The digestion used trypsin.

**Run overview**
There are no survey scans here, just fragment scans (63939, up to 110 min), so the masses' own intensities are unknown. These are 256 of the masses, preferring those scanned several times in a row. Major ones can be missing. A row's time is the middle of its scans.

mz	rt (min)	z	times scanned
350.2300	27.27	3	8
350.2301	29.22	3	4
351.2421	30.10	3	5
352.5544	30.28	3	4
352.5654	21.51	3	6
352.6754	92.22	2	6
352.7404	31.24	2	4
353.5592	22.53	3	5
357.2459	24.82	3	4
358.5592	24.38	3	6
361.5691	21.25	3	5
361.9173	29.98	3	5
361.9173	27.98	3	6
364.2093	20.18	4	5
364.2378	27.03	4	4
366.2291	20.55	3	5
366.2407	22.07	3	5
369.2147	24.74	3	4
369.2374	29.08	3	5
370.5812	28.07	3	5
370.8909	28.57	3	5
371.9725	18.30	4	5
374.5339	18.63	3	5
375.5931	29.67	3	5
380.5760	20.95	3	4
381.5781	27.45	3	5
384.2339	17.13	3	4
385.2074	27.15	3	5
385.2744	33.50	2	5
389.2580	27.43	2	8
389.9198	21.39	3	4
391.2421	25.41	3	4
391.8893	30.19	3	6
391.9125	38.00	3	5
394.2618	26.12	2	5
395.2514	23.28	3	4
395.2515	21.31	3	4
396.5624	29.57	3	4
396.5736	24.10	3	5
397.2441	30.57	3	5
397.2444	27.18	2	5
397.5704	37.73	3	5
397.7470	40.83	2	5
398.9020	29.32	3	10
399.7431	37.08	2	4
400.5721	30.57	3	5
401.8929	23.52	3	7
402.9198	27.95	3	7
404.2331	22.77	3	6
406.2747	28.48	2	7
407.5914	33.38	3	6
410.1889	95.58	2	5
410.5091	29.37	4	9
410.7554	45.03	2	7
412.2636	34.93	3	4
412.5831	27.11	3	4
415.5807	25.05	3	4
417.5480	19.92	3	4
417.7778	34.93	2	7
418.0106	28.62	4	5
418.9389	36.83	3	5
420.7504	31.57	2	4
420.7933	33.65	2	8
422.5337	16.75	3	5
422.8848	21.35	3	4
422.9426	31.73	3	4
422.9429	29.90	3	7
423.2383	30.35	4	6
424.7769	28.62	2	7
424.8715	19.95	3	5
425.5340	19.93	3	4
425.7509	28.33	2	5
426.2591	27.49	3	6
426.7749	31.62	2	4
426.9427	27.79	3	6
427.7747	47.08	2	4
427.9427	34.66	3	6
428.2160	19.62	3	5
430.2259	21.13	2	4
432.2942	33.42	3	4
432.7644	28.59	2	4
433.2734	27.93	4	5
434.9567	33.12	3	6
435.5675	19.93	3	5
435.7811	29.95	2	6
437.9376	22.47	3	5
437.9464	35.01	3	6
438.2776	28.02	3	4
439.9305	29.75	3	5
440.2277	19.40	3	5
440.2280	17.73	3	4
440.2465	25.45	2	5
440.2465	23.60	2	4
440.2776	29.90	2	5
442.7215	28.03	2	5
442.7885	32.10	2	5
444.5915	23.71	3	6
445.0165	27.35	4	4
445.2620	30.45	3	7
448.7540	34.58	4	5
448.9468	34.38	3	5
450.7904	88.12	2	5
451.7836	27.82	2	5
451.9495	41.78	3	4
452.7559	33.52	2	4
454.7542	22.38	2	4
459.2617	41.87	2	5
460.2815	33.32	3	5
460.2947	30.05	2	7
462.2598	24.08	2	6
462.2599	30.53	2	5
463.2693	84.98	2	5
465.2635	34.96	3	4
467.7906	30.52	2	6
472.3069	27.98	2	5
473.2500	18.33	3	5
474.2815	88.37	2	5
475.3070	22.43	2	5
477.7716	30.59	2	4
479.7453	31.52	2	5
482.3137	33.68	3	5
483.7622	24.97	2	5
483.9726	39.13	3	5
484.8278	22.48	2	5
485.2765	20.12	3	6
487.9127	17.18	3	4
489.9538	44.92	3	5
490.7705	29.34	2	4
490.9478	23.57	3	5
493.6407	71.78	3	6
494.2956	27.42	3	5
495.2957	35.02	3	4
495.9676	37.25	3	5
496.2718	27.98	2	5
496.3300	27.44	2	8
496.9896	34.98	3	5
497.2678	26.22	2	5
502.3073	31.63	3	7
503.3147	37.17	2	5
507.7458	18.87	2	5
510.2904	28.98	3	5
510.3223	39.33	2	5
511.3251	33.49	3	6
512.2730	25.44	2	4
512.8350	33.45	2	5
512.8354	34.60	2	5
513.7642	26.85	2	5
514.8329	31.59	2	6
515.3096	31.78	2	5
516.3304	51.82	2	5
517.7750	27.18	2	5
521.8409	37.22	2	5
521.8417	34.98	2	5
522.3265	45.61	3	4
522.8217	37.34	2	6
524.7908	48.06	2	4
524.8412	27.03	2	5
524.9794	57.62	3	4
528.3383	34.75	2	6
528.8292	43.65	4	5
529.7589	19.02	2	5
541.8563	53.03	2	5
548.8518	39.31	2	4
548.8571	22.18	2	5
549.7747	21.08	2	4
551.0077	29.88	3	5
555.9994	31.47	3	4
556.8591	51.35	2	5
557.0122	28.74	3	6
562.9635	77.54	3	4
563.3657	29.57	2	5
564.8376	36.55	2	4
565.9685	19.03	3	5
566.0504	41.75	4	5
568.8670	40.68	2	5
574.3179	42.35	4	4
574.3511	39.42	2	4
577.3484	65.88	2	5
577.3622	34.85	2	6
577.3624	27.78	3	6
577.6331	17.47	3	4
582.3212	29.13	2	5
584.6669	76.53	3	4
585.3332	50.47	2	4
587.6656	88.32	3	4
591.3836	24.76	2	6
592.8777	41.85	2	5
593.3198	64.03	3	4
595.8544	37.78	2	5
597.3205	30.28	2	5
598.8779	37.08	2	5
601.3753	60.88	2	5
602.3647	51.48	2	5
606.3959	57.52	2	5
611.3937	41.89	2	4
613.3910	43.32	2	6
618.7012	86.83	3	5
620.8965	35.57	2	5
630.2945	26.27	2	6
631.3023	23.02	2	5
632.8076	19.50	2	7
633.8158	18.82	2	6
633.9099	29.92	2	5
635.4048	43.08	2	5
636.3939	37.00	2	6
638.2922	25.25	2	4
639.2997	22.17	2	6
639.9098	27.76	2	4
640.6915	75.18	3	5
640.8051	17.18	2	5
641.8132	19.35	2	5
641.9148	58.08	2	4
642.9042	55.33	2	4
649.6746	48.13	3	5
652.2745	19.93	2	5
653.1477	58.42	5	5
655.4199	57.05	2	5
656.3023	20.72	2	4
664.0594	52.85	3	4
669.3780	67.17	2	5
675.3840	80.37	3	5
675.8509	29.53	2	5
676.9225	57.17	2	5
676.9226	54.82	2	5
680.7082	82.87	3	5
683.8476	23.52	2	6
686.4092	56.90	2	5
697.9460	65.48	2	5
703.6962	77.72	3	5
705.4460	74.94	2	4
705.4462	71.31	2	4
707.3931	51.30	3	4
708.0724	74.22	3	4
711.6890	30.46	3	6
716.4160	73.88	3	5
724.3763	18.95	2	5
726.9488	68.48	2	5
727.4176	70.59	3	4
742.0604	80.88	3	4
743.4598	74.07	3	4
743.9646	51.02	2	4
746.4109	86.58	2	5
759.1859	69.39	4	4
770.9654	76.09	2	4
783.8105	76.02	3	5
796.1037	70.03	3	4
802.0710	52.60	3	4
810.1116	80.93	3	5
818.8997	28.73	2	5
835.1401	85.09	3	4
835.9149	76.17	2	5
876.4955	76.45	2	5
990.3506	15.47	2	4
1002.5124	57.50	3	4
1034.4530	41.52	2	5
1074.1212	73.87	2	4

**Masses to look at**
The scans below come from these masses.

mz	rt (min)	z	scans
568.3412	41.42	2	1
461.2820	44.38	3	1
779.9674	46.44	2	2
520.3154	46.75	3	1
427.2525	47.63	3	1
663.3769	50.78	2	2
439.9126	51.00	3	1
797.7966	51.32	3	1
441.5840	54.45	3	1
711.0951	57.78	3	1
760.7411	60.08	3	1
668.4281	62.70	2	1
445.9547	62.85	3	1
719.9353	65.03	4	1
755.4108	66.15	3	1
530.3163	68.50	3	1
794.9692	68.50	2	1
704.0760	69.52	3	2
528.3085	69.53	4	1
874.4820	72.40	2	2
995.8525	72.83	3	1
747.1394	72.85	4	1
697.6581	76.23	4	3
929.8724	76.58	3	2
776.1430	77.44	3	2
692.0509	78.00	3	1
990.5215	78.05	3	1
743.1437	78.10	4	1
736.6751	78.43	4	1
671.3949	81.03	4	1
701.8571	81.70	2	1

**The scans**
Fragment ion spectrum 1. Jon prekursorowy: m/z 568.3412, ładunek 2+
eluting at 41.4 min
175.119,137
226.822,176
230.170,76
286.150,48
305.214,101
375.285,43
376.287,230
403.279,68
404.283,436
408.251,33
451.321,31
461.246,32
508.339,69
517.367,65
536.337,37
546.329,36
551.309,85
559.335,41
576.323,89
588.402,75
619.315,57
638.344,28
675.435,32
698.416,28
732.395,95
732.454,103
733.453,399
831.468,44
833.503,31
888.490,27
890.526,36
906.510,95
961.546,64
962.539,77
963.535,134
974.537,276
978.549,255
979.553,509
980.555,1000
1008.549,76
What each peak is:
m/z 175.119: y_1 +R
m/z 461.246: y_5
m/z 619.315: y_7 +AS
m/z 732.395: y_8 +L
m/z 404.283: b_1 +[TMTpro]-V
m/z 517.367: b_2 +L
m/z 588.402: b_3 +A
m/z 675.435: b_4 +S
m/z 732.454: b_5 +G
m/z 833.503: b_6 +T
m/z 890.526: b_7 +G
m/z 286.150: y_3-NH3
m/z 376.287: a_1
m/z 559.335: p-H2O²⁺
m/z 305.214: whole tag
Putative peptide: [TMTpro]-VLASGTGAR [very high, 99%]

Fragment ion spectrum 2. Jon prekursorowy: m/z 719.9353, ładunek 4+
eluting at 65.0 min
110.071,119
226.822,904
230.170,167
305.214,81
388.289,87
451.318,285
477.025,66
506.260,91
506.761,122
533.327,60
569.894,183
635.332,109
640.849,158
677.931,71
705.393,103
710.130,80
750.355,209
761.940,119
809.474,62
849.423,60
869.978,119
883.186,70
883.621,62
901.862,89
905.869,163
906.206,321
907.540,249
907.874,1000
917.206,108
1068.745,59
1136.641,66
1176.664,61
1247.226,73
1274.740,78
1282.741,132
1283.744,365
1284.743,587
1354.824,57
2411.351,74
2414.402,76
What each peak is:
m/z 451.318: y_1 +K[TMTpro]
m/z 883.621: y_2 +K[TMTpro]
m/z 569.894: y_5²⁺ +AAI
m/z 677.931: y_7²⁺ +TD
m/z 635.332: b_3 +[TMTpro]-SQD
m/z 750.355: b_4 +D
m/z 849.423: b_5 +V
m/z 705.393: b_7²⁺ +QK[TMTpro]
m/z 761.940: b_8²⁺ +L
m/z 869.978: b_10²⁺ +TD
m/z 809.474: b_14³⁺
m/z 305.214: whole tag
Putative peptide: [TMTpro]-SQDDVQK[TMTpro]LTDAAIK[TMTpro]K[TMTpro] [very high, 99%]

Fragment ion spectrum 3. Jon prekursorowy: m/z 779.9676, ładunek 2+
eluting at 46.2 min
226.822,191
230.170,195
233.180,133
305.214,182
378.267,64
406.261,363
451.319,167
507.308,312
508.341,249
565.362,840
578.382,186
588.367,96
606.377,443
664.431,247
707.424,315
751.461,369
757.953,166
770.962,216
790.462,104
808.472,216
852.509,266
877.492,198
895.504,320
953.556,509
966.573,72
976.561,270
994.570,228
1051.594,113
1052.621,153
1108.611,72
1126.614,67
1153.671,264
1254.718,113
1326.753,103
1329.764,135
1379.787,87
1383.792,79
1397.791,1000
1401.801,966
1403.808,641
What each peak is:
m/z 451.319: y_1 +K[TMTpro]
m/z 508.341: y_2 +G
m/z 565.362: y_3 +G
m/z 664.431: y_4 +V
m/z 751.461: y_5 +S
m/z 852.509: y_6 +T
m/z 953.556: y_7 +T
m/z 1052.621: y_8 +V
m/z 1153.671: y_9 +T
m/z 406.261: b_1 +[TMTpro]-T
m/z 507.308: b_2 +T
m/z 606.377: b_3 +V
m/z 707.424: b_4 +T
m/z 808.472: b_5 +T
m/z 895.504: b_6 +S
m/z 994.570: b_7 +V
m/z 1051.594: b_8 +G
m/z 1108.611: b_9 +G
m/z 588.367: b_3-H2O
m/z 790.462: b_5-H2O
m/z 877.492: b_6-H2O
m/z 976.561: b_7-H2O
m/z 378.267: a_1
m/z 578.382: a_3
m/z 966.573: a_7
m/z 770.962: p-H2O²⁺
m/z 305.214: whole tag
Putative peptide: [TMTpro]-TTVTTSVGGK[TMTpro] [very high, 99%]

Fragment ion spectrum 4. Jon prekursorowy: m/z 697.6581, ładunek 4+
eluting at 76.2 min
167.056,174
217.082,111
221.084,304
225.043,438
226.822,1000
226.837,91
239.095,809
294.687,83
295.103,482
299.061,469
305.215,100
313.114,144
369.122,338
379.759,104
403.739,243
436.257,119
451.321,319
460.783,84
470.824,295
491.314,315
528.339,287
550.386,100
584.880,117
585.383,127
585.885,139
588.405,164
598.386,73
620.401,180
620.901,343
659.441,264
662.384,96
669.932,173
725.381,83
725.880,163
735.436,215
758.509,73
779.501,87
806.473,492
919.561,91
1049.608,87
What each peak is:
m/z 451.321: y_1 +K[TMTpro]
m/z 470.824: y_3²⁺ +GK[TMTpro]
m/z 528.339: y_4²⁺ +N[Deamidated]
m/z 584.880: y_5²⁺ +L
m/z 620.401: y_6²⁺ +A
m/z 669.932: y_7²⁺ +V
m/z 491.314: b_2 +[TMTpro]-SV
m/z 735.436: b_4 +PF
m/z 806.473: b_5 +A
m/z 919.561: b_6 +L
m/z 305.215: whole tag
m/z 585.383: y_5²⁺ isotope
m/z 585.885: y_5²⁺ 2nd isotope
Putative peptide: [TMTpro]-SVPFALESENAVALN[Deamidated]GK[TMTpro]K[TMTpro] [very high, 98%]

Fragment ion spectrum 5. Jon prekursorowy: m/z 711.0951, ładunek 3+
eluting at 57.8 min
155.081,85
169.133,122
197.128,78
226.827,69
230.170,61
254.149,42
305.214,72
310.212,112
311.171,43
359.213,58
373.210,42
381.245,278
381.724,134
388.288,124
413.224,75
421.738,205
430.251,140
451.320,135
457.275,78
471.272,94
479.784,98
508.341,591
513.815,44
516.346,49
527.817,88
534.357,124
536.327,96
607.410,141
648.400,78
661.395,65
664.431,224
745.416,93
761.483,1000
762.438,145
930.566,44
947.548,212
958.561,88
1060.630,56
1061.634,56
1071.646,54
What each peak is:
m/z 451.320: y_1 +K[TMTpro]
m/z 508.341: y_2 +G
m/z 607.410: y_3 +V
m/z 664.431: y_4 +G
m/z 761.483: y_5 +P
m/z 381.245: y_5²⁺
m/z 947.548: y_7 +GE
m/z 1060.630: y_8 +I
m/z 534.357: b_2 +TK[TMTpro]
m/z 648.400: b_3 +N
m/z 762.438: b_4 +N
m/z 381.724: b_4²⁺
m/z 430.251: b_5²⁺ +P
m/z 958.561: b_6 +V
m/z 479.784: b_6²⁺
m/z 1071.646: b_7 +L
m/z 536.327: b_7²⁺
m/z 516.346: b_2-H2O
m/z 745.416: b_4-NH3
m/z 373.210: b_4-NH3²⁺
m/z 421.738: b_5-NH3²⁺
m/z 471.272: b_6-NH3²⁺
m/z 527.817: b_7-NH3²⁺
m/z 930.566: a_6
m/z 155.081: internal-PG
m/z 169.133: internal-PV-CO
m/z 197.128: internal-PV
m/z 254.149: internal-PGV
m/z 310.212: internal-PVL
m/z 311.171: internal-NPV
m/z 661.395: internal-K[TMTpro]NN
m/z 305.214: whole tag
m/z 1061.634: y_8 isotope
Putative peptide: TK[TMTpro]NNPVLIGEPGVGK[TMTpro] [very high, 99%]

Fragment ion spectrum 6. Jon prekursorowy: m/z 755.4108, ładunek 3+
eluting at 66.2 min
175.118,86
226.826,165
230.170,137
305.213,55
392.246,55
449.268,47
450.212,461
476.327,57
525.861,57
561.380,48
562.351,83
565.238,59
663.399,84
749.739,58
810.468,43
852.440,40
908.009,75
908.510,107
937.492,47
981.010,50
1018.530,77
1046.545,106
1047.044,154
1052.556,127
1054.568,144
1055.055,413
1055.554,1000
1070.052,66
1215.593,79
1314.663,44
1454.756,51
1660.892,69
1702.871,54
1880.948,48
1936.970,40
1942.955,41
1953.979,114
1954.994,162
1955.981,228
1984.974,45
What each peak is:
m/z 175.118: y_1 +R
m/z 450.212: y_4 +SGM
m/z 565.238: y_5 +D
m/z 1454.756: y_10
m/z 1702.871: y_12 +TF
m/z 392.246: b_1 +[TMTpro]-S
m/z 449.268: b_2 +G
m/z 562.351: b_3 +I
m/z 663.399: b_4 +T
m/z 810.468: b_5 +F
m/z 908.009: b_11²⁺
m/z 749.739: p-NH3³⁺
m/z 305.213: whole tag
m/z 908.510: b_11²⁺ isotope
Putative peptide: [TMTpro]-SGITFSQELK[TMTpro]DSGMR [very high, 99%]

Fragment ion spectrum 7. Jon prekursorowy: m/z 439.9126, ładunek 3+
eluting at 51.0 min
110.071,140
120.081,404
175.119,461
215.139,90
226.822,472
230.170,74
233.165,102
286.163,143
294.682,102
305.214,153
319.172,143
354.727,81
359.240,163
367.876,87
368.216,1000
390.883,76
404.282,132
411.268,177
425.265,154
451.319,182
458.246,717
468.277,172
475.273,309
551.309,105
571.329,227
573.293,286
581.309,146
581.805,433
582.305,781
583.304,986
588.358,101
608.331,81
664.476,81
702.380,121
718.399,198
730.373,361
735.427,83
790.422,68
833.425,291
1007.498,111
What each peak is:
m/z 175.119: y_1 +R
m/z 475.273: y_4 +GSR
m/z 588.358: y_5 +I
m/z 294.682: y_5²⁺
m/z 735.427: y_6 +F
m/z 368.216: y_6²⁺
m/z 468.277: b_1 +[TMTpro]-Y
m/z 583.304: b_2 +D
m/z 730.373: b_3 +F
m/z 458.246: y_4-NH3
m/z 571.329: y_5-NH3
m/z 718.399: y_6-NH3
m/z 833.425: y_7-NH3
m/z 702.380: a_3
m/z 120.081: immonium F
m/z 305.214: whole tag
Putative peptide: [TMTpro]-YDFIGSRR [very high, 99%]

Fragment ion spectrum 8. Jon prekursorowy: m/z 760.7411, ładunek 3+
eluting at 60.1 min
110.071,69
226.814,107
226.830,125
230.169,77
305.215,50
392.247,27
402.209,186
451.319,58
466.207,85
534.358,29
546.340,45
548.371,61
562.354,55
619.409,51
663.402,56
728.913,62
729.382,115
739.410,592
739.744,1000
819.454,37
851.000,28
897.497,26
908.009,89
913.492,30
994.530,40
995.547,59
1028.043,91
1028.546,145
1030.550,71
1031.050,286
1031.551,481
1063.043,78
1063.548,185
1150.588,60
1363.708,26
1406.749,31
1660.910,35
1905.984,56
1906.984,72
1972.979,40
Against scan 6, the neutral mass is about 15.99 Da heavier. The peaks in common include scan 6's b_1, b_3, b_4 and b_11²⁺. Moved by the same mass: that scan's y_4 to 466.207.
What each peak is:
m/z 466.207: y_4
m/z 392.247: b_1 +[TMTpro]-S
m/z 562.354: b_3 +GI
m/z 663.402: b_4 +T
m/z 897.497: b_6 +FS
m/z 908.009: b_11²⁺
m/z 402.209: y_4-CH4SO
m/z 1406.749: y_10-CH4SO
m/z 534.358: a_3
m/z 739.410: p-CH4SO³⁺
m/z 305.215: whole tag
m/z 739.744: p-CH4SO³⁺ isotope
Putative peptide: [TMTpro]-SGITFSQELK[TMTpro]DSGM[Oxidation]R [high, 90%]

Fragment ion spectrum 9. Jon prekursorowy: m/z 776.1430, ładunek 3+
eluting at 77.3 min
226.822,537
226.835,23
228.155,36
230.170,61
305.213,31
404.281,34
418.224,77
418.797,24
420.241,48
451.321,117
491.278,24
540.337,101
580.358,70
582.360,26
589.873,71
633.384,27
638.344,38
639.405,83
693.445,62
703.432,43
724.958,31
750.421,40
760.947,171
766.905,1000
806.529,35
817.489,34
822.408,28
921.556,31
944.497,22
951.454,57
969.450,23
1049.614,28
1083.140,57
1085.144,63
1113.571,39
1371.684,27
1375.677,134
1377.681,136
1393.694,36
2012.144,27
What each peak is:
m/z 451.321: y_1 +K[TMTpro]
m/z 580.358: y_2 +Q[Deamidated]
m/z 693.445: y_3 +I
m/z 806.529: y_4 +L
m/z 921.556: y_5 +D
m/z 1049.614: y_6 +Q
m/z 404.281: b_1 +[TMTpro]-V
m/z 418.797: b_2²⁺ +K[TMTpro]
m/z 540.337: b_4²⁺ +QD
m/z 589.873: b_5²⁺ +V
m/z 639.405: b_6²⁺ +V
m/z 703.432: b_7²⁺ +Q
m/z 760.947: b_8²⁺ +D
m/z 817.489: b_9²⁺ +L
m/z 305.213: whole tag
Putative peptide: [TMTpro]-VK[TMTpro]QDVVQDLIQ[Deamidated]K[TMTpro] [very high, 99%]

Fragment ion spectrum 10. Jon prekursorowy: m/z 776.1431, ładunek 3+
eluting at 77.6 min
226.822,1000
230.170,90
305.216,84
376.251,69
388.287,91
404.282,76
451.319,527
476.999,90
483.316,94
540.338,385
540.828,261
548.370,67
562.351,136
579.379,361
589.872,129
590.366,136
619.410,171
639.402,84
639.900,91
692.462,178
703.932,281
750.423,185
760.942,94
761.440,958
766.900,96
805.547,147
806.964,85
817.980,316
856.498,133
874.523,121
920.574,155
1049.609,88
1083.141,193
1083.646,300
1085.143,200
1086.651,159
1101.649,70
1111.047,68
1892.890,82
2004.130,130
The same precursor as scan 9 and at about the same time. A modification may sit on another residue here, which would move the fragments between the two sites. Shared peaks include that scan's b_1, b_4²⁺, b_5²⁺, b_6²⁺, y_1 and y_6.
What each peak is:
m/z 451.319: y_1 +K[TMTpro]
m/z 579.379: y_2 +Q
m/z 692.462: y_3 +I
m/z 805.547: y_4 +L
m/z 920.574: y_5 +D
m/z 1049.609: y_6 +Q[Deamidated]
m/z 404.282: b_1 +[TMTpro]-V
m/z 540.338: b_4²⁺ +K[TMTpro]QD
m/z 589.872: b_5²⁺ +V
m/z 639.402: b_6²⁺ +V
m/z 703.932: b_7²⁺ +Q[Deamidated]
m/z 761.440: b_8²⁺ +D
m/z 817.980: b_9²⁺ +L
m/z 874.523: b_10²⁺ +I
m/z 562.351: y_2-NH3
m/z 305.216: whole tag
m/z 639.900: b_6²⁺ isotope
Putative peptide: [TMTpro]-VK[TMTpro]QDVVQ[Deamidated]DLIQK[TMTpro] [moderate, 70%]; alternatively [TMTpro]-VK[TMTpro]Q[Deamidated]DVVQDLIQK[TMTpro] [very low, 25%]

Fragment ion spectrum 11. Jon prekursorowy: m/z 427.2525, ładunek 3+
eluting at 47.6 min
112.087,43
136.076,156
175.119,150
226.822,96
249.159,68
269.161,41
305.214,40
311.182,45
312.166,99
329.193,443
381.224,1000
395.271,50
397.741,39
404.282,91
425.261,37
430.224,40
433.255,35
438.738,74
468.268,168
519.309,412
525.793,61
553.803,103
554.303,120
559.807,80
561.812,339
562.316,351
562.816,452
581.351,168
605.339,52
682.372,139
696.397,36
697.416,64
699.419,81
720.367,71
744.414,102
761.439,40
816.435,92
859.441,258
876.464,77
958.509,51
What each peak is:
m/z 175.119: y_1 +R
m/z 329.193: y_3 +PG
m/z 761.439: y_6 +YLR
m/z 381.224: y_6²⁺
m/z 876.464: y_7 +D
m/z 438.738: y_7²⁺
m/z 404.282: b_1 +[TMTpro]-V
m/z 519.309: b_2 +D
m/z 682.372: b_3 +Y
m/z 311.182: y_3-H2O
m/z 312.166: y_3-NH3
m/z 468.268: y_4-NH3
m/z 581.351: y_5-NH3
m/z 744.414: y_6-NH3
m/z 859.441: y_7-NH3
m/z 430.224: y_7-NH3²⁺
m/z 433.255: internal-YLR
m/z 112.087: immonium R-NH3
m/z 136.076: immonium Y
m/z 305.214: whole tag
Putative peptide: [TMTpro]-VDYLRPGR [very high, 99%]

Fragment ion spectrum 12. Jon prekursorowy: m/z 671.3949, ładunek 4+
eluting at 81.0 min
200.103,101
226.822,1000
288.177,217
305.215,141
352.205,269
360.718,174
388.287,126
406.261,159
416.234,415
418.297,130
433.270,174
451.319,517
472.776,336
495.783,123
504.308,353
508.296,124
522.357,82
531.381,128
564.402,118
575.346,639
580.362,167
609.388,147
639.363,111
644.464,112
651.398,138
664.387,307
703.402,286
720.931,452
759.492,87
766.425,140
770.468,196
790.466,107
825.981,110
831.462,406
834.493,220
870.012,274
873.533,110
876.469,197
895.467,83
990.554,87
What each peak is:
m/z 451.319: y_1 +K[TMTpro]
m/z 580.362: y_2 +E
m/z 651.398: y_3 +A
m/z 766.425: y_4 +D
m/z 895.467: y_5 +E
m/z 664.387: y_6²⁺ +K[TMTpro]
m/z 720.931: y_7²⁺ +L
m/z 770.468: y_8²⁺ +V
m/z 834.493: y_9²⁺ +Q
m/z 870.012: y_10²⁺ +A
m/z 433.270: b_1 +[TMTpro]-Q
m/z 504.308: b_2 +A
m/z 575.346: b_3 +A
m/z 703.402: b_4 +Q
m/z 831.462: b_5 +Q
m/z 825.981: y_9-NH3²⁺
m/z 200.103: internal-AQ
m/z 790.466: internal-LK[TMTpro]ED
m/z 305.215: whole tag
Putative peptide: [TMTpro]-QAAQQLAQVLK[TMTpro]EDAEK[TMTpro] [very high, 99%]

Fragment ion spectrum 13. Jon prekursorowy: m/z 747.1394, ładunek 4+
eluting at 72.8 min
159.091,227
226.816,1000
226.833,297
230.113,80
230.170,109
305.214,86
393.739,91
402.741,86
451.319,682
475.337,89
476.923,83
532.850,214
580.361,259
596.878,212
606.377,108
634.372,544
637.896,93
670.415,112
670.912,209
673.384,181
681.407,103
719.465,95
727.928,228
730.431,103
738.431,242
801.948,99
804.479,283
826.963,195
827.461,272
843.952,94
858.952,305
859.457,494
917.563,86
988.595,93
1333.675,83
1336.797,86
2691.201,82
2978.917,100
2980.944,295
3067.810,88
What each peak is:
m/z 451.319: y_1 +K[TMTpro]
m/z 580.361: y_2 +E
m/z 681.407: y_3 +T
m/z 738.431: y_4 +G
m/z 475.337: b_3²⁺ +[TMTpro]-K[TMTpro]LV
m/z 532.850: b_4²⁺ +D
m/z 596.878: b_5²⁺ +Q
m/z 670.415: b_6²⁺ +F
m/z 727.928: b_7²⁺ +D
m/z 858.952: b_9²⁺ +M[Oxidation]D
m/z 159.091: immonium W
m/z 305.214: whole tag
m/z 859.457: b_9²⁺ isotope
Putative peptide: [TMTpro]-K[TMTpro]LVDQFDM[Oxidation]DWGSNSGTEK[TMTpro] [very high, 99%]

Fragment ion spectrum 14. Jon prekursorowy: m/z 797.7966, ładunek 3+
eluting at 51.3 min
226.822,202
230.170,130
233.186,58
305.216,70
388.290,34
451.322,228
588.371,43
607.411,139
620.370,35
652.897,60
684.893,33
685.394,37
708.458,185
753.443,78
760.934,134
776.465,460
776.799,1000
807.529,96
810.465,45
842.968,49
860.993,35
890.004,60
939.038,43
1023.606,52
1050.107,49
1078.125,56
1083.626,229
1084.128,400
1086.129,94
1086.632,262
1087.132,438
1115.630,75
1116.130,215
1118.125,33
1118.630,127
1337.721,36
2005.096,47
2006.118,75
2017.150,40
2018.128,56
What each peak is:
m/z 451.322: y_1 +K[TMTpro]
m/z 607.411: y_3 +GV
m/z 708.458: y_4 +T
m/z 807.529: y_5 +V
m/z 1023.606: y_7 +SE
m/z 1337.721: y_10 +GQE
m/z 620.370: b_6²⁺
m/z 684.893: b_7²⁺ +E
m/z 776.465: p-CH4SO³⁺
m/z 305.216: whole tag
m/z 685.394: b_7²⁺ isotope
m/z 776.799: p-CH4SO³⁺ isotope
Putative peptide: [TMTpro]-GM[Oxidation]LK[TMTpro]GQESEVTGVK[TMTpro] [high, 90%]

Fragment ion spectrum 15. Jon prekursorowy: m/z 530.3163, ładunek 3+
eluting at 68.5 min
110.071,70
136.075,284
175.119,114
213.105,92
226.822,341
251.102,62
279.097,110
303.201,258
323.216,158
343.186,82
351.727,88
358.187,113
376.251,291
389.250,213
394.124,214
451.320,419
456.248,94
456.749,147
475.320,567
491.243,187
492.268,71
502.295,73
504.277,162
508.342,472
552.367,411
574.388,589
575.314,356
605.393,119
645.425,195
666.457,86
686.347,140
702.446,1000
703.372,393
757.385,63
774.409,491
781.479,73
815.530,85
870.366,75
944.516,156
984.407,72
What each peak is:
m/z 175.119: y_1 +R
m/z 389.250: y_3 +TL
m/z 504.277: y_4 +D
m/z 575.314: y_5 +A
m/z 703.372: y_6 +Q
m/z 774.409: y_7 +A
m/z 944.516: y_9 +GL
m/z 376.251: b_1 +[TMTpro]-A
m/z 475.320: b_2 +V
m/z 574.388: b_3 +V
m/z 645.425: b_4 +A
m/z 702.446: b_5 +G
m/z 815.530: b_6 +L
m/z 686.347: y_6-NH3
m/z 343.186: y_6-H2O²⁺
m/z 757.385: y_7-NH3
Putative peptide: [TMTpro]-AVVAGLAQADTLR [very high, 99%]

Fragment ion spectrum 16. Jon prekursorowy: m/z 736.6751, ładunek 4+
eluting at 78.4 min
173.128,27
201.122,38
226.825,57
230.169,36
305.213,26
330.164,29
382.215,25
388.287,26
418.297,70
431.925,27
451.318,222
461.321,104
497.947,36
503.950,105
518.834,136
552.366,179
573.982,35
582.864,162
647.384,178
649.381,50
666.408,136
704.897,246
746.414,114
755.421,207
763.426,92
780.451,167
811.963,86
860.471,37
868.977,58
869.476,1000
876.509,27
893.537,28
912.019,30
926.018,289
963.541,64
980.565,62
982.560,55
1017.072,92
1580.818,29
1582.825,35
What each peak is:
m/z 451.318: y_1 +K[TMTpro]
m/z 552.366: y_2 +T
m/z 666.408: y_3 +N
m/z 780.451: y_4 +N
m/z 893.537: y_5 +L
m/z 980.565: y_6 +S
m/z 418.297: b_1 +[TMTpro]-I
m/z 461.321: b_3²⁺ +AK[TMTpro]
m/z 518.834: b_4²⁺ +D
m/z 582.864: b_5²⁺ +Q
m/z 647.384: b_6²⁺ +E
m/z 704.897: b_7²⁺ +D
m/z 755.421: b_8²⁺ +T
m/z 811.963: b_9²⁺ +L
m/z 869.476: b_10²⁺ +D
m/z 926.018: b_11²⁺ +L
m/z 982.560: b_12²⁺ +I
m/z 649.381: y_3-NH3
m/z 763.426: y_4-NH3
m/z 382.215: y_4-NH3²⁺
m/z 876.509: y_5-NH3
m/z 963.541: y_6-NH3
m/z 746.414: b_8-H2O²⁺
m/z 860.471: b_10-H2O²⁺
m/z 1017.072: b_13-H2O²⁺
m/z 173.128: internal-IS-CO
m/z 201.122: internal-IS
m/z 330.164: internal-DTL
m/z 305.213: whole tag
Putative peptide: [TMTpro]-IAK[TMTpro]DQEDTLDLISLNNTK[TMTpro] [very high, 99%]

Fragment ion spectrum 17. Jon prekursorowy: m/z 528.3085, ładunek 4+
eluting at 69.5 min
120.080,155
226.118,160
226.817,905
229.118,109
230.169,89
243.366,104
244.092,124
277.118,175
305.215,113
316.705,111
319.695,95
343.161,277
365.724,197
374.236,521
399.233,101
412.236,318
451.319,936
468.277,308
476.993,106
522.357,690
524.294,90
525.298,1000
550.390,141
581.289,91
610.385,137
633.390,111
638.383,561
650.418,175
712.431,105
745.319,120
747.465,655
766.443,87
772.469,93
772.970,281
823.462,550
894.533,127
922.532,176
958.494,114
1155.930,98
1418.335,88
What each peak is:
m/z 451.319: y_1 +K[TMTpro]
m/z 522.357: y_2 +A
m/z 650.418: y_3 +Q
m/z 747.465: y_4 +P
m/z 374.236: y_4²⁺
m/z 468.277: b_1 +[TMTpro]-Y
m/z 525.298: b_2 +G
m/z 638.383: b_3 +I
m/z 766.443: b_4 +Q
m/z 823.462: b_5 +G
m/z 922.532: b_6 +V
m/z 633.390: y_3-NH3
m/z 365.724: y_4-NH3²⁺
m/z 610.385: a_3
m/z 894.533: a_6
m/z 226.118: internal-PQ
m/z 229.118: internal-VE
m/z 244.092: internal-EN
m/z 343.161: internal-VEN
m/z 305.215: whole tag
Putative peptide: [TMTpro]-YGIQGVVENVPQAK[TMTpro] [very high, 99%]

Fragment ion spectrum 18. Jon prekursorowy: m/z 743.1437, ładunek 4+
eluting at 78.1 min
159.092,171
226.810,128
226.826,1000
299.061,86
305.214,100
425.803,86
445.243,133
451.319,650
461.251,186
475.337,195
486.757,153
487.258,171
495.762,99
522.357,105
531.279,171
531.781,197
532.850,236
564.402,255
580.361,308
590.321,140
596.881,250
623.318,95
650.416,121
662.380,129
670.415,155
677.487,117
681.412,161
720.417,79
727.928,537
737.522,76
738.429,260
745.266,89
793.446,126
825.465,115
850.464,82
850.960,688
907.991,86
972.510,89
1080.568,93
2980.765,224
Against scan 13, this peptide measures about 15.98 Da lighter. Shared peaks include scan 13's b_4²⁺, b_5²⁺, b_6²⁺, b_7²⁺, y_1, y_2, y_3 and y_4. Moved by the same mass, divided by the ion's charge: scan 13's b_9²⁺ to 850.960.
What each peak is:
m/z 451.319: y_1 +K[TMTpro]
m/z 580.361: y_2 +E
m/z 681.412: y_3 +T
m/z 738.429: y_4 +G
m/z 825.465: y_5 +S
m/z 737.522: b_1 +[TMTpro]-K[TMTpro]
m/z 425.803: b_2²⁺ +L
m/z 475.337: b_3²⁺ +V
m/z 532.850: b_4²⁺ +D
m/z 596.881: b_5²⁺ +Q
m/z 670.415: b_6²⁺ +F
m/z 727.928: b_7²⁺ +D
m/z 793.446: b_8²⁺ +M
m/z 850.960: b_9²⁺ +D
m/z 972.510: b_11²⁺ +WG
m/z 720.417: y_4-H2O
m/z 461.251: y_6-H2O²⁺
m/z 159.092: immonium W
m/z 305.214: whole tag
Putative peptide: [TMTpro]-K[TMTpro]LVDQFDMDWGSNSGTEK[TMTpro] [very high, 99%]

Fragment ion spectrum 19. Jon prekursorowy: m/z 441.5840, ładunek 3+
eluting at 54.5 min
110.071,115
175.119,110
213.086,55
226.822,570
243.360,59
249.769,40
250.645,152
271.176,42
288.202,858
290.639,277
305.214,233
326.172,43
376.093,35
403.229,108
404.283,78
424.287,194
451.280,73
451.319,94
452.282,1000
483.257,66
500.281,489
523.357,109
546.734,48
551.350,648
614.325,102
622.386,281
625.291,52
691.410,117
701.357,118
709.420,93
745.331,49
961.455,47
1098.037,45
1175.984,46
What each peak is:
m/z 175.119: y_1 +R
m/z 288.202: y_2 +I
m/z 403.229: y_3 +D
m/z 500.281: y_4 +P
m/z 250.645: y_4²⁺
m/z 614.325: y_5 +N
m/z 701.357: y_6 +S
m/z 452.282: b_1 +[TMTpro]-F
m/z 551.350: b_2 +V
m/z 622.386: b_3 +A
m/z 709.420: b_4 +S
m/z 271.176: y_2-NH3
m/z 483.257: y_4-NH3
m/z 691.410: b_4-H2O
m/z 424.287: a_1
m/z 523.357: a_2
m/z 213.086: internal-PD
m/z 326.172: internal-PDI
m/z 305.214: whole tag
Putative peptide: [TMTpro]-FVASNPDIR [very high, 99%]

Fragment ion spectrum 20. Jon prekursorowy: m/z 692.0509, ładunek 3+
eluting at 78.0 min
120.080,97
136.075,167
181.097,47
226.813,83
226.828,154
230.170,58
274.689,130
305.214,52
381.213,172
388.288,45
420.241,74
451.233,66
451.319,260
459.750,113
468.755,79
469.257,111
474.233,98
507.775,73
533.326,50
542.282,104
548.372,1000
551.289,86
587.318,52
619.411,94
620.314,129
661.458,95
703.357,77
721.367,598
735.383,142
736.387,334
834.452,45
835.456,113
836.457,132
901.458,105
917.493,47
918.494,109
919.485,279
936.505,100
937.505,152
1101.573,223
What each peak is:
m/z 451.319: y_1 +K[TMTpro]
m/z 548.372: y_2 +P
m/z 274.689: y_2²⁺
m/z 661.458: y_3 +L
m/z 620.314: b_3 +[TMTpro]-GEE
m/z 721.367: b_4 +T
m/z 703.357: b_4-H2O
m/z 901.458: b_6-H2O
m/z 1101.573: b_8-H2O
m/z 136.075: immonium Y
m/z 305.214: whole tag
Putative peptide: [TMTpro]-GEETPTLSYMLPK[TMTpro] [very high, 99%]

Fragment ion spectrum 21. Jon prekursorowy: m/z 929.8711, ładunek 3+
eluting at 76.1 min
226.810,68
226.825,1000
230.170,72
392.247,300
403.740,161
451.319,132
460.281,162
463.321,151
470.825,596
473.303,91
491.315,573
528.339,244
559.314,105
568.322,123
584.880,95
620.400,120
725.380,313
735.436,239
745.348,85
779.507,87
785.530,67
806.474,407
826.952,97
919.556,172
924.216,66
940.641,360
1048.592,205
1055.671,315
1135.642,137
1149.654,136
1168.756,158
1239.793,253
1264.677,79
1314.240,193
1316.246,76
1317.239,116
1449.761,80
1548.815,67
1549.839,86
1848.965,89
Same neutral mass as scan 4, in a different charge state and at about the same time. The peaks in common include scan 4's b_4, b_5, b_6, y_1, y_3²⁺, y_4²⁺, y_5²⁺ and y_6²⁺.
What each peak is:
m/z 451.319: y_1 +K[TMTpro]
m/z 940.641: y_3 +GK[TMTpro]
m/z 470.825: y_3²⁺
m/z 1055.671: y_4 +N[Deamidated]
m/z 528.339: y_4²⁺
m/z 1168.756: y_5 +L
m/z 584.880: y_5²⁺
m/z 1239.793: y_6 +A
m/z 620.400: y_6²⁺
m/z 392.247: b_1 +[TMTpro]-S
m/z 491.315: b_2 +V
m/z 735.436: b_4 +PF
m/z 806.474: b_5 +A
m/z 919.556: b_6 +L
m/z 1048.592: b_7 +E
m/z 1135.642: b_8 +S
m/z 1264.677: b_9 +E
m/z 1449.761: b_11 +NA
m/z 1548.815: b_12 +V
m/z 473.303: b_2-H2O
m/z 463.321: a_2
Putative peptide: [TMTpro]-SVPFALESENAVALN[Deamidated]GK[TMTpro]K[TMTpro] [very high, 99%]

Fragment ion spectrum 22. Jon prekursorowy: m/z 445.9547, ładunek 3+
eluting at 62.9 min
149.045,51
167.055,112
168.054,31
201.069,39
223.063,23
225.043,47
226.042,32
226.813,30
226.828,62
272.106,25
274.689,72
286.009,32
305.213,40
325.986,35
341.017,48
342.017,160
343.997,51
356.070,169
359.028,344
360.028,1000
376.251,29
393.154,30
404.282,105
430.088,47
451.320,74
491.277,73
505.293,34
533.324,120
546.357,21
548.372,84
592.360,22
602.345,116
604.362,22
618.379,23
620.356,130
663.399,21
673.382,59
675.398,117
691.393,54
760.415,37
What each peak is:
m/z 451.320: y_1 +K[TMTpro]
m/z 548.372: y_2 +P
m/z 274.689: y_2²⁺
m/z 376.251: b_1 +[TMTpro]-A
m/z 505.293: b_2 +E
m/z 618.379: b_3 +L
m/z 675.398: b_4 +G
m/z 305.213: whole tag
Putative peptide: [TMTpro]-AELGIPK[TMTpro] [high, 90%]

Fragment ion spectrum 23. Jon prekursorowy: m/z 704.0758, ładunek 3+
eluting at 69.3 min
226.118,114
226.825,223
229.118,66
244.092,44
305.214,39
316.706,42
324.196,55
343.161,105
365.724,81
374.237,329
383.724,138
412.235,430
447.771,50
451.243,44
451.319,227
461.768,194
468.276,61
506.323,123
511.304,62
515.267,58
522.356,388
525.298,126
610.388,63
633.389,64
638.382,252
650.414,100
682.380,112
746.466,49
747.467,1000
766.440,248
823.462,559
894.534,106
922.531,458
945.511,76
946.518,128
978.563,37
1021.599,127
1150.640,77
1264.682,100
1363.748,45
The same neutral mass as scan 17, in a different charge state and at about the same time. The peaks in common include that scan's b_4, b_5, b_6, y_1, y_2, y_3, y_4 and y_4²⁺.
What each peak is:
m/z 451.319: y_1 +K[TMTpro]
m/z 522.356: y_2 +A
m/z 650.414: y_3 +Q
m/z 747.467: y_4 +P
m/z 374.237: y_4²⁺
m/z 468.276: b_1 +[TMTpro]-Y
m/z 525.298: b_2 +G
m/z 638.382: b_3 +I
m/z 766.440: b_4 +Q
m/z 823.462: b_5 +G
m/z 922.531: b_6 +V
m/z 1021.599: b_7 +V
m/z 1150.640: b_8 +E
m/z 1264.682: b_9 +N
m/z 1363.748: b_10 +V
m/z 633.389: y_3-NH3
m/z 365.724: y_4-NH3²⁺
m/z 610.388: a_3
m/z 894.534: a_6
m/z 226.118: internal-PQ
m/z 229.118: internal-VE
m/z 244.092: internal-EN
m/z 343.161: internal-VEN
m/z 305.214: whole tag
Putative peptide: [TMTpro]-YGIQGVVENVPQAK[TMTpro] [very high, 99%]

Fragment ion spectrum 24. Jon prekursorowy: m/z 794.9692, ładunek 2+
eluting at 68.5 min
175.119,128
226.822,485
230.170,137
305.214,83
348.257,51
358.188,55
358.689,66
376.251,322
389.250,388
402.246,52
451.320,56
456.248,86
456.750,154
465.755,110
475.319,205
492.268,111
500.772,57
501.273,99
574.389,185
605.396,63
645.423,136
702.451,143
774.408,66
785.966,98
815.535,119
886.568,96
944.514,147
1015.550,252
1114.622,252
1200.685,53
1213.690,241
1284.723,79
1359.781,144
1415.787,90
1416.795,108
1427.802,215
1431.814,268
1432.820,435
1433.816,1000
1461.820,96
The same neutral mass as scan 15, at another charge and at about the same time. The peaks in common include that scan's b_3, b_4, b_5, b_6, y_1, y_3, y_7 and y_9.
What each peak is:
m/z 175.119: y_1 +R
m/z 389.250: y_3 +TL
m/z 774.408: y_7
m/z 944.514: y_9 +GL
m/z 1015.550: y_10 +A
m/z 1114.622: y_11 +V
m/z 1213.690: y_12 +V
m/z 376.251: b_1 +[TMTpro]-A
m/z 475.319: b_2 +V
m/z 574.389: b_3 +V
m/z 645.423: b_4 +A
m/z 702.451: b_5 +G
m/z 815.535: b_6 +L
m/z 886.568: b_7 +A
m/z 1200.685: b_10 +QAD
m/z 1284.723: b_11-NH3
m/z 348.257: a_1
m/z 785.966: p-H2O²⁺
m/z 305.214: whole tag
Putative peptide: [TMTpro]-AVVAGLAQADTLR [very high, 99%]

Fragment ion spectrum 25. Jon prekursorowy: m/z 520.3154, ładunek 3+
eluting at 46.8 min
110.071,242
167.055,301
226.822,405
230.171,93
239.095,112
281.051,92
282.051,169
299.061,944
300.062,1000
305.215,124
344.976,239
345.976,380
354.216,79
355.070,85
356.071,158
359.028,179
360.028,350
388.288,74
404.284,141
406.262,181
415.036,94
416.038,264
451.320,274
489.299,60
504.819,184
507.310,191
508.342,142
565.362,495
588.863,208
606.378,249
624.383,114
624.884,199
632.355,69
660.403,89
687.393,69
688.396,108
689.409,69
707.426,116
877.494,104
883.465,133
Same neutral mass as scan 3, at another charge. Shared peaks include that scan's b_1, b_2, b_3, b_4, y_1, y_2 and y_3.
What each peak is:
m/z 451.320: y_1 +K[TMTpro]
m/z 508.342: y_2 +G
m/z 565.362: y_3 +G
m/z 406.262: b_1 +[TMTpro]-T
m/z 507.310: b_2 +T
m/z 606.378: b_3 +V
m/z 707.426: b_4 +T
m/z 489.299: b_2-H2O
m/z 689.409: b_4-H2O
m/z 877.494: b_6-H2O
m/z 305.215: whole tag
Putative peptide: [TMTpro]-TTVTTSVGGK[TMTpro] [very high, 99%]

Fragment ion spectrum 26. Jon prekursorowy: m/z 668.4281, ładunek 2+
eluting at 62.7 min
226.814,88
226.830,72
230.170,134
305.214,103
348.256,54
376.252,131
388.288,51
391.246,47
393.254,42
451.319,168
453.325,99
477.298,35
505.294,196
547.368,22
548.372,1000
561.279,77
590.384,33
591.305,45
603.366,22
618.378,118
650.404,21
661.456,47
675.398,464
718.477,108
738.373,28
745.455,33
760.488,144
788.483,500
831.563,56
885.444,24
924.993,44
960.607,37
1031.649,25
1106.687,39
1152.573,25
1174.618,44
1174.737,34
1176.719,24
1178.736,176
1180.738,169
The same neutral mass as scan 22, in a different charge state and at about the same time. Shared peaks include scan 22's b_1, b_2, b_3, b_4, y_1 and y_2.
What each peak is:
m/z 451.319: y_1 +K[TMTpro]
m/z 548.372: y_2 +P
m/z 661.456: y_3 +I
m/z 718.477: y_4 +G
m/z 831.563: y_5 +L
m/z 960.607: y_6 +E
m/z 376.252: b_1 +[TMTpro]-A
m/z 505.294: b_2 +E
m/z 618.378: b_3 +L
m/z 675.398: b_4 +G
m/z 788.483: b_5 +I
m/z 348.256: a_1
m/z 477.298: a_2
m/z 590.384: a_3
m/z 760.488: a_5
m/z 305.214: whole tag
Putative peptide: [TMTpro]-AELGIPK[TMTpro] [very high, 99%]

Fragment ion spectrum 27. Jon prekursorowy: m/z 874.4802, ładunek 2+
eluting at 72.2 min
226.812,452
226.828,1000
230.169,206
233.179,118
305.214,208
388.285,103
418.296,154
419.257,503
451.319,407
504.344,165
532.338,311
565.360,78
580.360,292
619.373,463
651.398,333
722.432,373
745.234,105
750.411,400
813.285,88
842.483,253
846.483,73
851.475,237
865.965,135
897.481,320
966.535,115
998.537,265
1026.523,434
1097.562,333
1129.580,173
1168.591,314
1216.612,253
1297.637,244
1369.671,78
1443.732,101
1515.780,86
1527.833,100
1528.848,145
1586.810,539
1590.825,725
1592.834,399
What each peak is:
m/z 451.319: y_1 +K[TMTpro]
m/z 580.360: y_2 +E
m/z 651.398: y_3 +A
m/z 722.432: y_4 +A
m/z 851.475: y_5 +E
m/z 998.537: y_6 +F
m/z 1129.580: y_7 +M
m/z 1216.612: y_8 +S
m/z 419.257: b_1 +[TMTpro]-N
m/z 532.338: b_2 +L
m/z 619.373: b_3 +S
m/z 750.411: b_4 +M
m/z 897.481: b_5 +F
m/z 1026.523: b_6 +E
m/z 1097.562: b_7 +A
m/z 1168.591: b_8 +A
m/z 1297.637: b_9 +E
m/z 504.344: a_2
m/z 865.965: p-NH3²⁺
m/z 305.214: whole tag
Putative peptide: [TMTpro]-NLSMFEAAEK[TMTpro] [very high, 99%]

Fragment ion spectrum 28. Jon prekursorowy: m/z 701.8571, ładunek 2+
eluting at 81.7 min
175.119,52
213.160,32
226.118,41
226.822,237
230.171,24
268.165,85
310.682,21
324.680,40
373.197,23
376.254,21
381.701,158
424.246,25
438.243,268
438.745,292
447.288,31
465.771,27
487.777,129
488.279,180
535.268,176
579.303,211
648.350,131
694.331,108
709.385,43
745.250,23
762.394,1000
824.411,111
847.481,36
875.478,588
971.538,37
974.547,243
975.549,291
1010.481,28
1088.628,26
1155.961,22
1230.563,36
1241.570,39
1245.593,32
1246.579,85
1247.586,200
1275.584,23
What each peak is:
m/z 175.119: y_1 +R
m/z 579.303: y_4 +WFA
m/z 694.331: y_5 +D
m/z 376.254: b_1 +[TMTpro]-A
m/z 447.288: b_2 +A
m/z 709.385: b_4 +FD
m/z 824.411: b_5 +D
m/z 1010.481: b_6 +W
Putative peptide: [TMTpro]-AAFDDWFAR [high, 90%]

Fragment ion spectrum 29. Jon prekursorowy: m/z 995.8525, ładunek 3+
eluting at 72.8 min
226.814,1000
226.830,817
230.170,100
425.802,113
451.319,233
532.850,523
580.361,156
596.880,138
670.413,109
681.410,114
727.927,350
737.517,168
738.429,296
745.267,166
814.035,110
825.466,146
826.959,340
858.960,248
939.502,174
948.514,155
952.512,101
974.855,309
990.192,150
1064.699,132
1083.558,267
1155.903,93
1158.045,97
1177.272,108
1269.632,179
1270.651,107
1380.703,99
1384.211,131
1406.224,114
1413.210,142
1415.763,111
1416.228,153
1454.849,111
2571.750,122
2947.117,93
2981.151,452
Same neutral mass as scan 13, at another charge and at about the same time. Shared peaks include that scan's b_5²⁺, b_6²⁺, b_7²⁺, b_9²⁺, y_1, y_2, y_3 and y_4.
What each peak is:
m/z 451.319: y_1 +K[TMTpro]
m/z 580.361: y_2 +E
m/z 681.410: y_3 +T
m/z 738.429: y_4 +G
m/z 825.466: y_5 +S
m/z 939.502: y_6 +N
m/z 1083.558: y_8 +GS
m/z 1269.632: y_9 +W
m/z 737.517: b_1 +[TMTpro]-K[TMTpro]
m/z 425.802: b_2²⁺ +L
m/z 1064.699: b_4 +VD
m/z 532.850: b_4²⁺
m/z 596.880: b_5²⁺ +Q
m/z 670.413: b_6²⁺ +F
m/z 1454.849: b_7 +D
m/z 727.927: b_7²⁺
m/z 858.960: b_9²⁺ +M[Oxidation]D
Putative peptide: [TMTpro]-K[TMTpro]LVDQFDM[Oxidation]DWGSNSGTEK[TMTpro] [very high, 99%]

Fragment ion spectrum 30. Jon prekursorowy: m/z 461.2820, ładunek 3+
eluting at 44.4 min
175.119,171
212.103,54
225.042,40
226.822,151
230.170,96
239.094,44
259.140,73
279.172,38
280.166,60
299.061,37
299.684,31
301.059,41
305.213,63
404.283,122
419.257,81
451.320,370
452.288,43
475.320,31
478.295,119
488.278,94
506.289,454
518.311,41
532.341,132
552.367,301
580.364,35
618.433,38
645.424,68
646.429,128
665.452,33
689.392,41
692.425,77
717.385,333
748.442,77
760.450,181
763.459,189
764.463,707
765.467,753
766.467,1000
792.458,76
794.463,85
What each peak is:
m/z 451.320: y_1 +K[TMTpro]
m/z 552.367: y_2 +T
m/z 665.452: y_3 +L
m/z 419.257: b_2 +[TMTpro]-GG
m/z 506.289: b_3 +S
m/z 717.385: b_5 +PN
m/z 488.278: b_3-H2O
m/z 478.295: a_3
m/z 689.392: a_5
m/z 305.213: whole tag
Putative peptide: [TMTpro]-GGSPNLTK[TMTpro] [very high, 98%]

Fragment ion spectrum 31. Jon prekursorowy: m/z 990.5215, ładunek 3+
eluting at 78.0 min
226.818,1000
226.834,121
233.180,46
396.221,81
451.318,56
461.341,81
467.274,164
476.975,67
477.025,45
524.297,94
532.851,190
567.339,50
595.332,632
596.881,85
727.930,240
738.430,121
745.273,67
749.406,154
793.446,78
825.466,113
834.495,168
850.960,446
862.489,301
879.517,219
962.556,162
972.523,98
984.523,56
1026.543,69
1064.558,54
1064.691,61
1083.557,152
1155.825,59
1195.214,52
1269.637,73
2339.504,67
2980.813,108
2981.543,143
Same neutral mass as scan 18, at another charge and at about the same time. The peaks in common include scan 18's b_5²⁺, b_7²⁺, b_8²⁺, b_9²⁺, b_11²⁺, y_1, y_4 and y_5.
What each peak is:
m/z 451.318: y_1 +K[TMTpro]
m/z 738.430: y_4 +GTE
m/z 825.466: y_5 +S
m/z 1026.543: y_7 +SN
m/z 1083.557: y_8 +G
m/z 1269.637: y_9 +W
m/z 1064.691: b_4
m/z 532.851: b_4²⁺
m/z 596.881: b_5²⁺ +Q
m/z 727.930: b_7²⁺ +FD
m/z 793.446: b_8²⁺ +M
m/z 850.960: b_9²⁺ +D
m/z 972.523: b_11²⁺ +WG
m/z 984.523: p-H2O³⁺
Putative peptide: [TMTpro]-K[TMTpro]LVDQFDMDWGSNSGTEK[TMTpro] [very high, 99%]

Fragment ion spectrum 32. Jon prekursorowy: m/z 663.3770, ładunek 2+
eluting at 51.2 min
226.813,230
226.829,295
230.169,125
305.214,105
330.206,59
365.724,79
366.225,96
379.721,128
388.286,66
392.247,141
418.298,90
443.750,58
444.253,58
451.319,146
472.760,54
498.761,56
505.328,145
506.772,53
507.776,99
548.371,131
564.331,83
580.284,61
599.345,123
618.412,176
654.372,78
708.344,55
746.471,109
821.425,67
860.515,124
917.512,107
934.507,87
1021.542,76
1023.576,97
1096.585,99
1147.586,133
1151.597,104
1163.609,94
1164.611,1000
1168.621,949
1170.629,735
What each peak is:
m/z 580.284: y_5
m/z 708.344: y_6 +Q
m/z 821.425: y_7 +L
m/z 934.507: y_8 +I
m/z 392.247: b_1 +[TMTpro]-S
m/z 505.328: b_2 +I
m/z 618.412: b_3 +L
m/z 746.471: b_4 +Q
m/z 860.515: b_6 +GG
m/z 1023.576: b_7 +Y
m/z 654.372: p-H2O²⁺
m/z 305.214: whole tag
Putative peptide: [TMTpro]-SILQGGYQR [very high, 99%]

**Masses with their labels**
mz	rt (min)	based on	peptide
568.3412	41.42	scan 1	[TMTpro]-VLASGTGAR
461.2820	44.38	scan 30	[TMTpro]-GGSPNLTK[TMTpro]
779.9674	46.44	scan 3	[TMTpro]-TTVTTSVGGK[TMTpro]
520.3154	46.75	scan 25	[TMTpro]-TTVTTSVGGK[TMTpro]
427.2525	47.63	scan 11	[TMTpro]-VDYLRPGR
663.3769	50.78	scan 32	[TMTpro]-SILQGGYQR
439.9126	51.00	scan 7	[TMTpro]-YDFIGSRR
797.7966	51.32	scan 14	[TMTpro]-GM[Oxidation]LK[TMTpro]GQESEVTGVK[TMTpro]
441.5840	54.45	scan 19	[TMTpro]-FVASNPDIR
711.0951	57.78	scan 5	TK[TMTpro]NNPVLIGEPGVGK[TMTpro]
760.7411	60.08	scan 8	[TMTpro]-SGITFSQELK[TMTpro]DSGM[Oxidation]R
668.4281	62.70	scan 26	[TMTpro]-AELGIPK[TMTpro]
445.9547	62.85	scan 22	[TMTpro]-AELGIPK[TMTpro]
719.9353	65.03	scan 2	[TMTpro]-SQDDVQK[TMTpro]LTDAAIK[TMTpro]K[TMTpro]
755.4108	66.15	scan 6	[TMTpro]-SGITFSQELK[TMTpro]DSGMR
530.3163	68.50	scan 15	[TMTpro]-AVVAGLAQADTLR
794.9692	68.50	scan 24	[TMTpro]-AVVAGLAQADTLR
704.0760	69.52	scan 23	[TMTpro]-YGIQGVVENVPQAK[TMTpro]
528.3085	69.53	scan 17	[TMTpro]-YGIQGVVENVPQAK[TMTpro]
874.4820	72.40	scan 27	[TMTpro]-NLSMFEAAEK[TMTpro]
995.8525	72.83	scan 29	[TMTpro]-K[TMTpro]LVDQFDM[Oxidation]DWGSNSGTEK[TMTpro]
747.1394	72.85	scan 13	[TMTpro]-K[TMTpro]LVDQFDM[Oxidation]DWGSNSGTEK[TMTpro]
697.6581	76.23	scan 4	[TMTpro]-SVPFALESENAVALN[Deamidated]GK[TMTpro]K[TMTpro]
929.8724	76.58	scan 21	[TMTpro]-SVPFALESENAVALN[Deamidated]GK[TMTpro]K[TMTpro]
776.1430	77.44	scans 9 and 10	[TMTpro]-VK[TMTpro]QDVVQDLIQ[Deamidated]K[TMTpro]
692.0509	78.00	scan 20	[TMTpro]-GEETPTLSYMLPK[TMTpro]
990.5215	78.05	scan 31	[TMTpro]-K[TMTpro]LVDQFDMDWGSNSGTEK[TMTpro]
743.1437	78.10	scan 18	[TMTpro]-K[TMTpro]LVDQFDMDWGSNSGTEK[TMTpro]
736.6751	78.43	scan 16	[TMTpro]-IAK[TMTpro]DQEDTLDLISLNNTK[TMTpro]
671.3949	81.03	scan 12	[TMTpro]-QAAQQLAQVLK[TMTpro]EDAEK[TMTpro]
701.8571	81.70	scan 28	[TMTpro]-AAFDDWFAR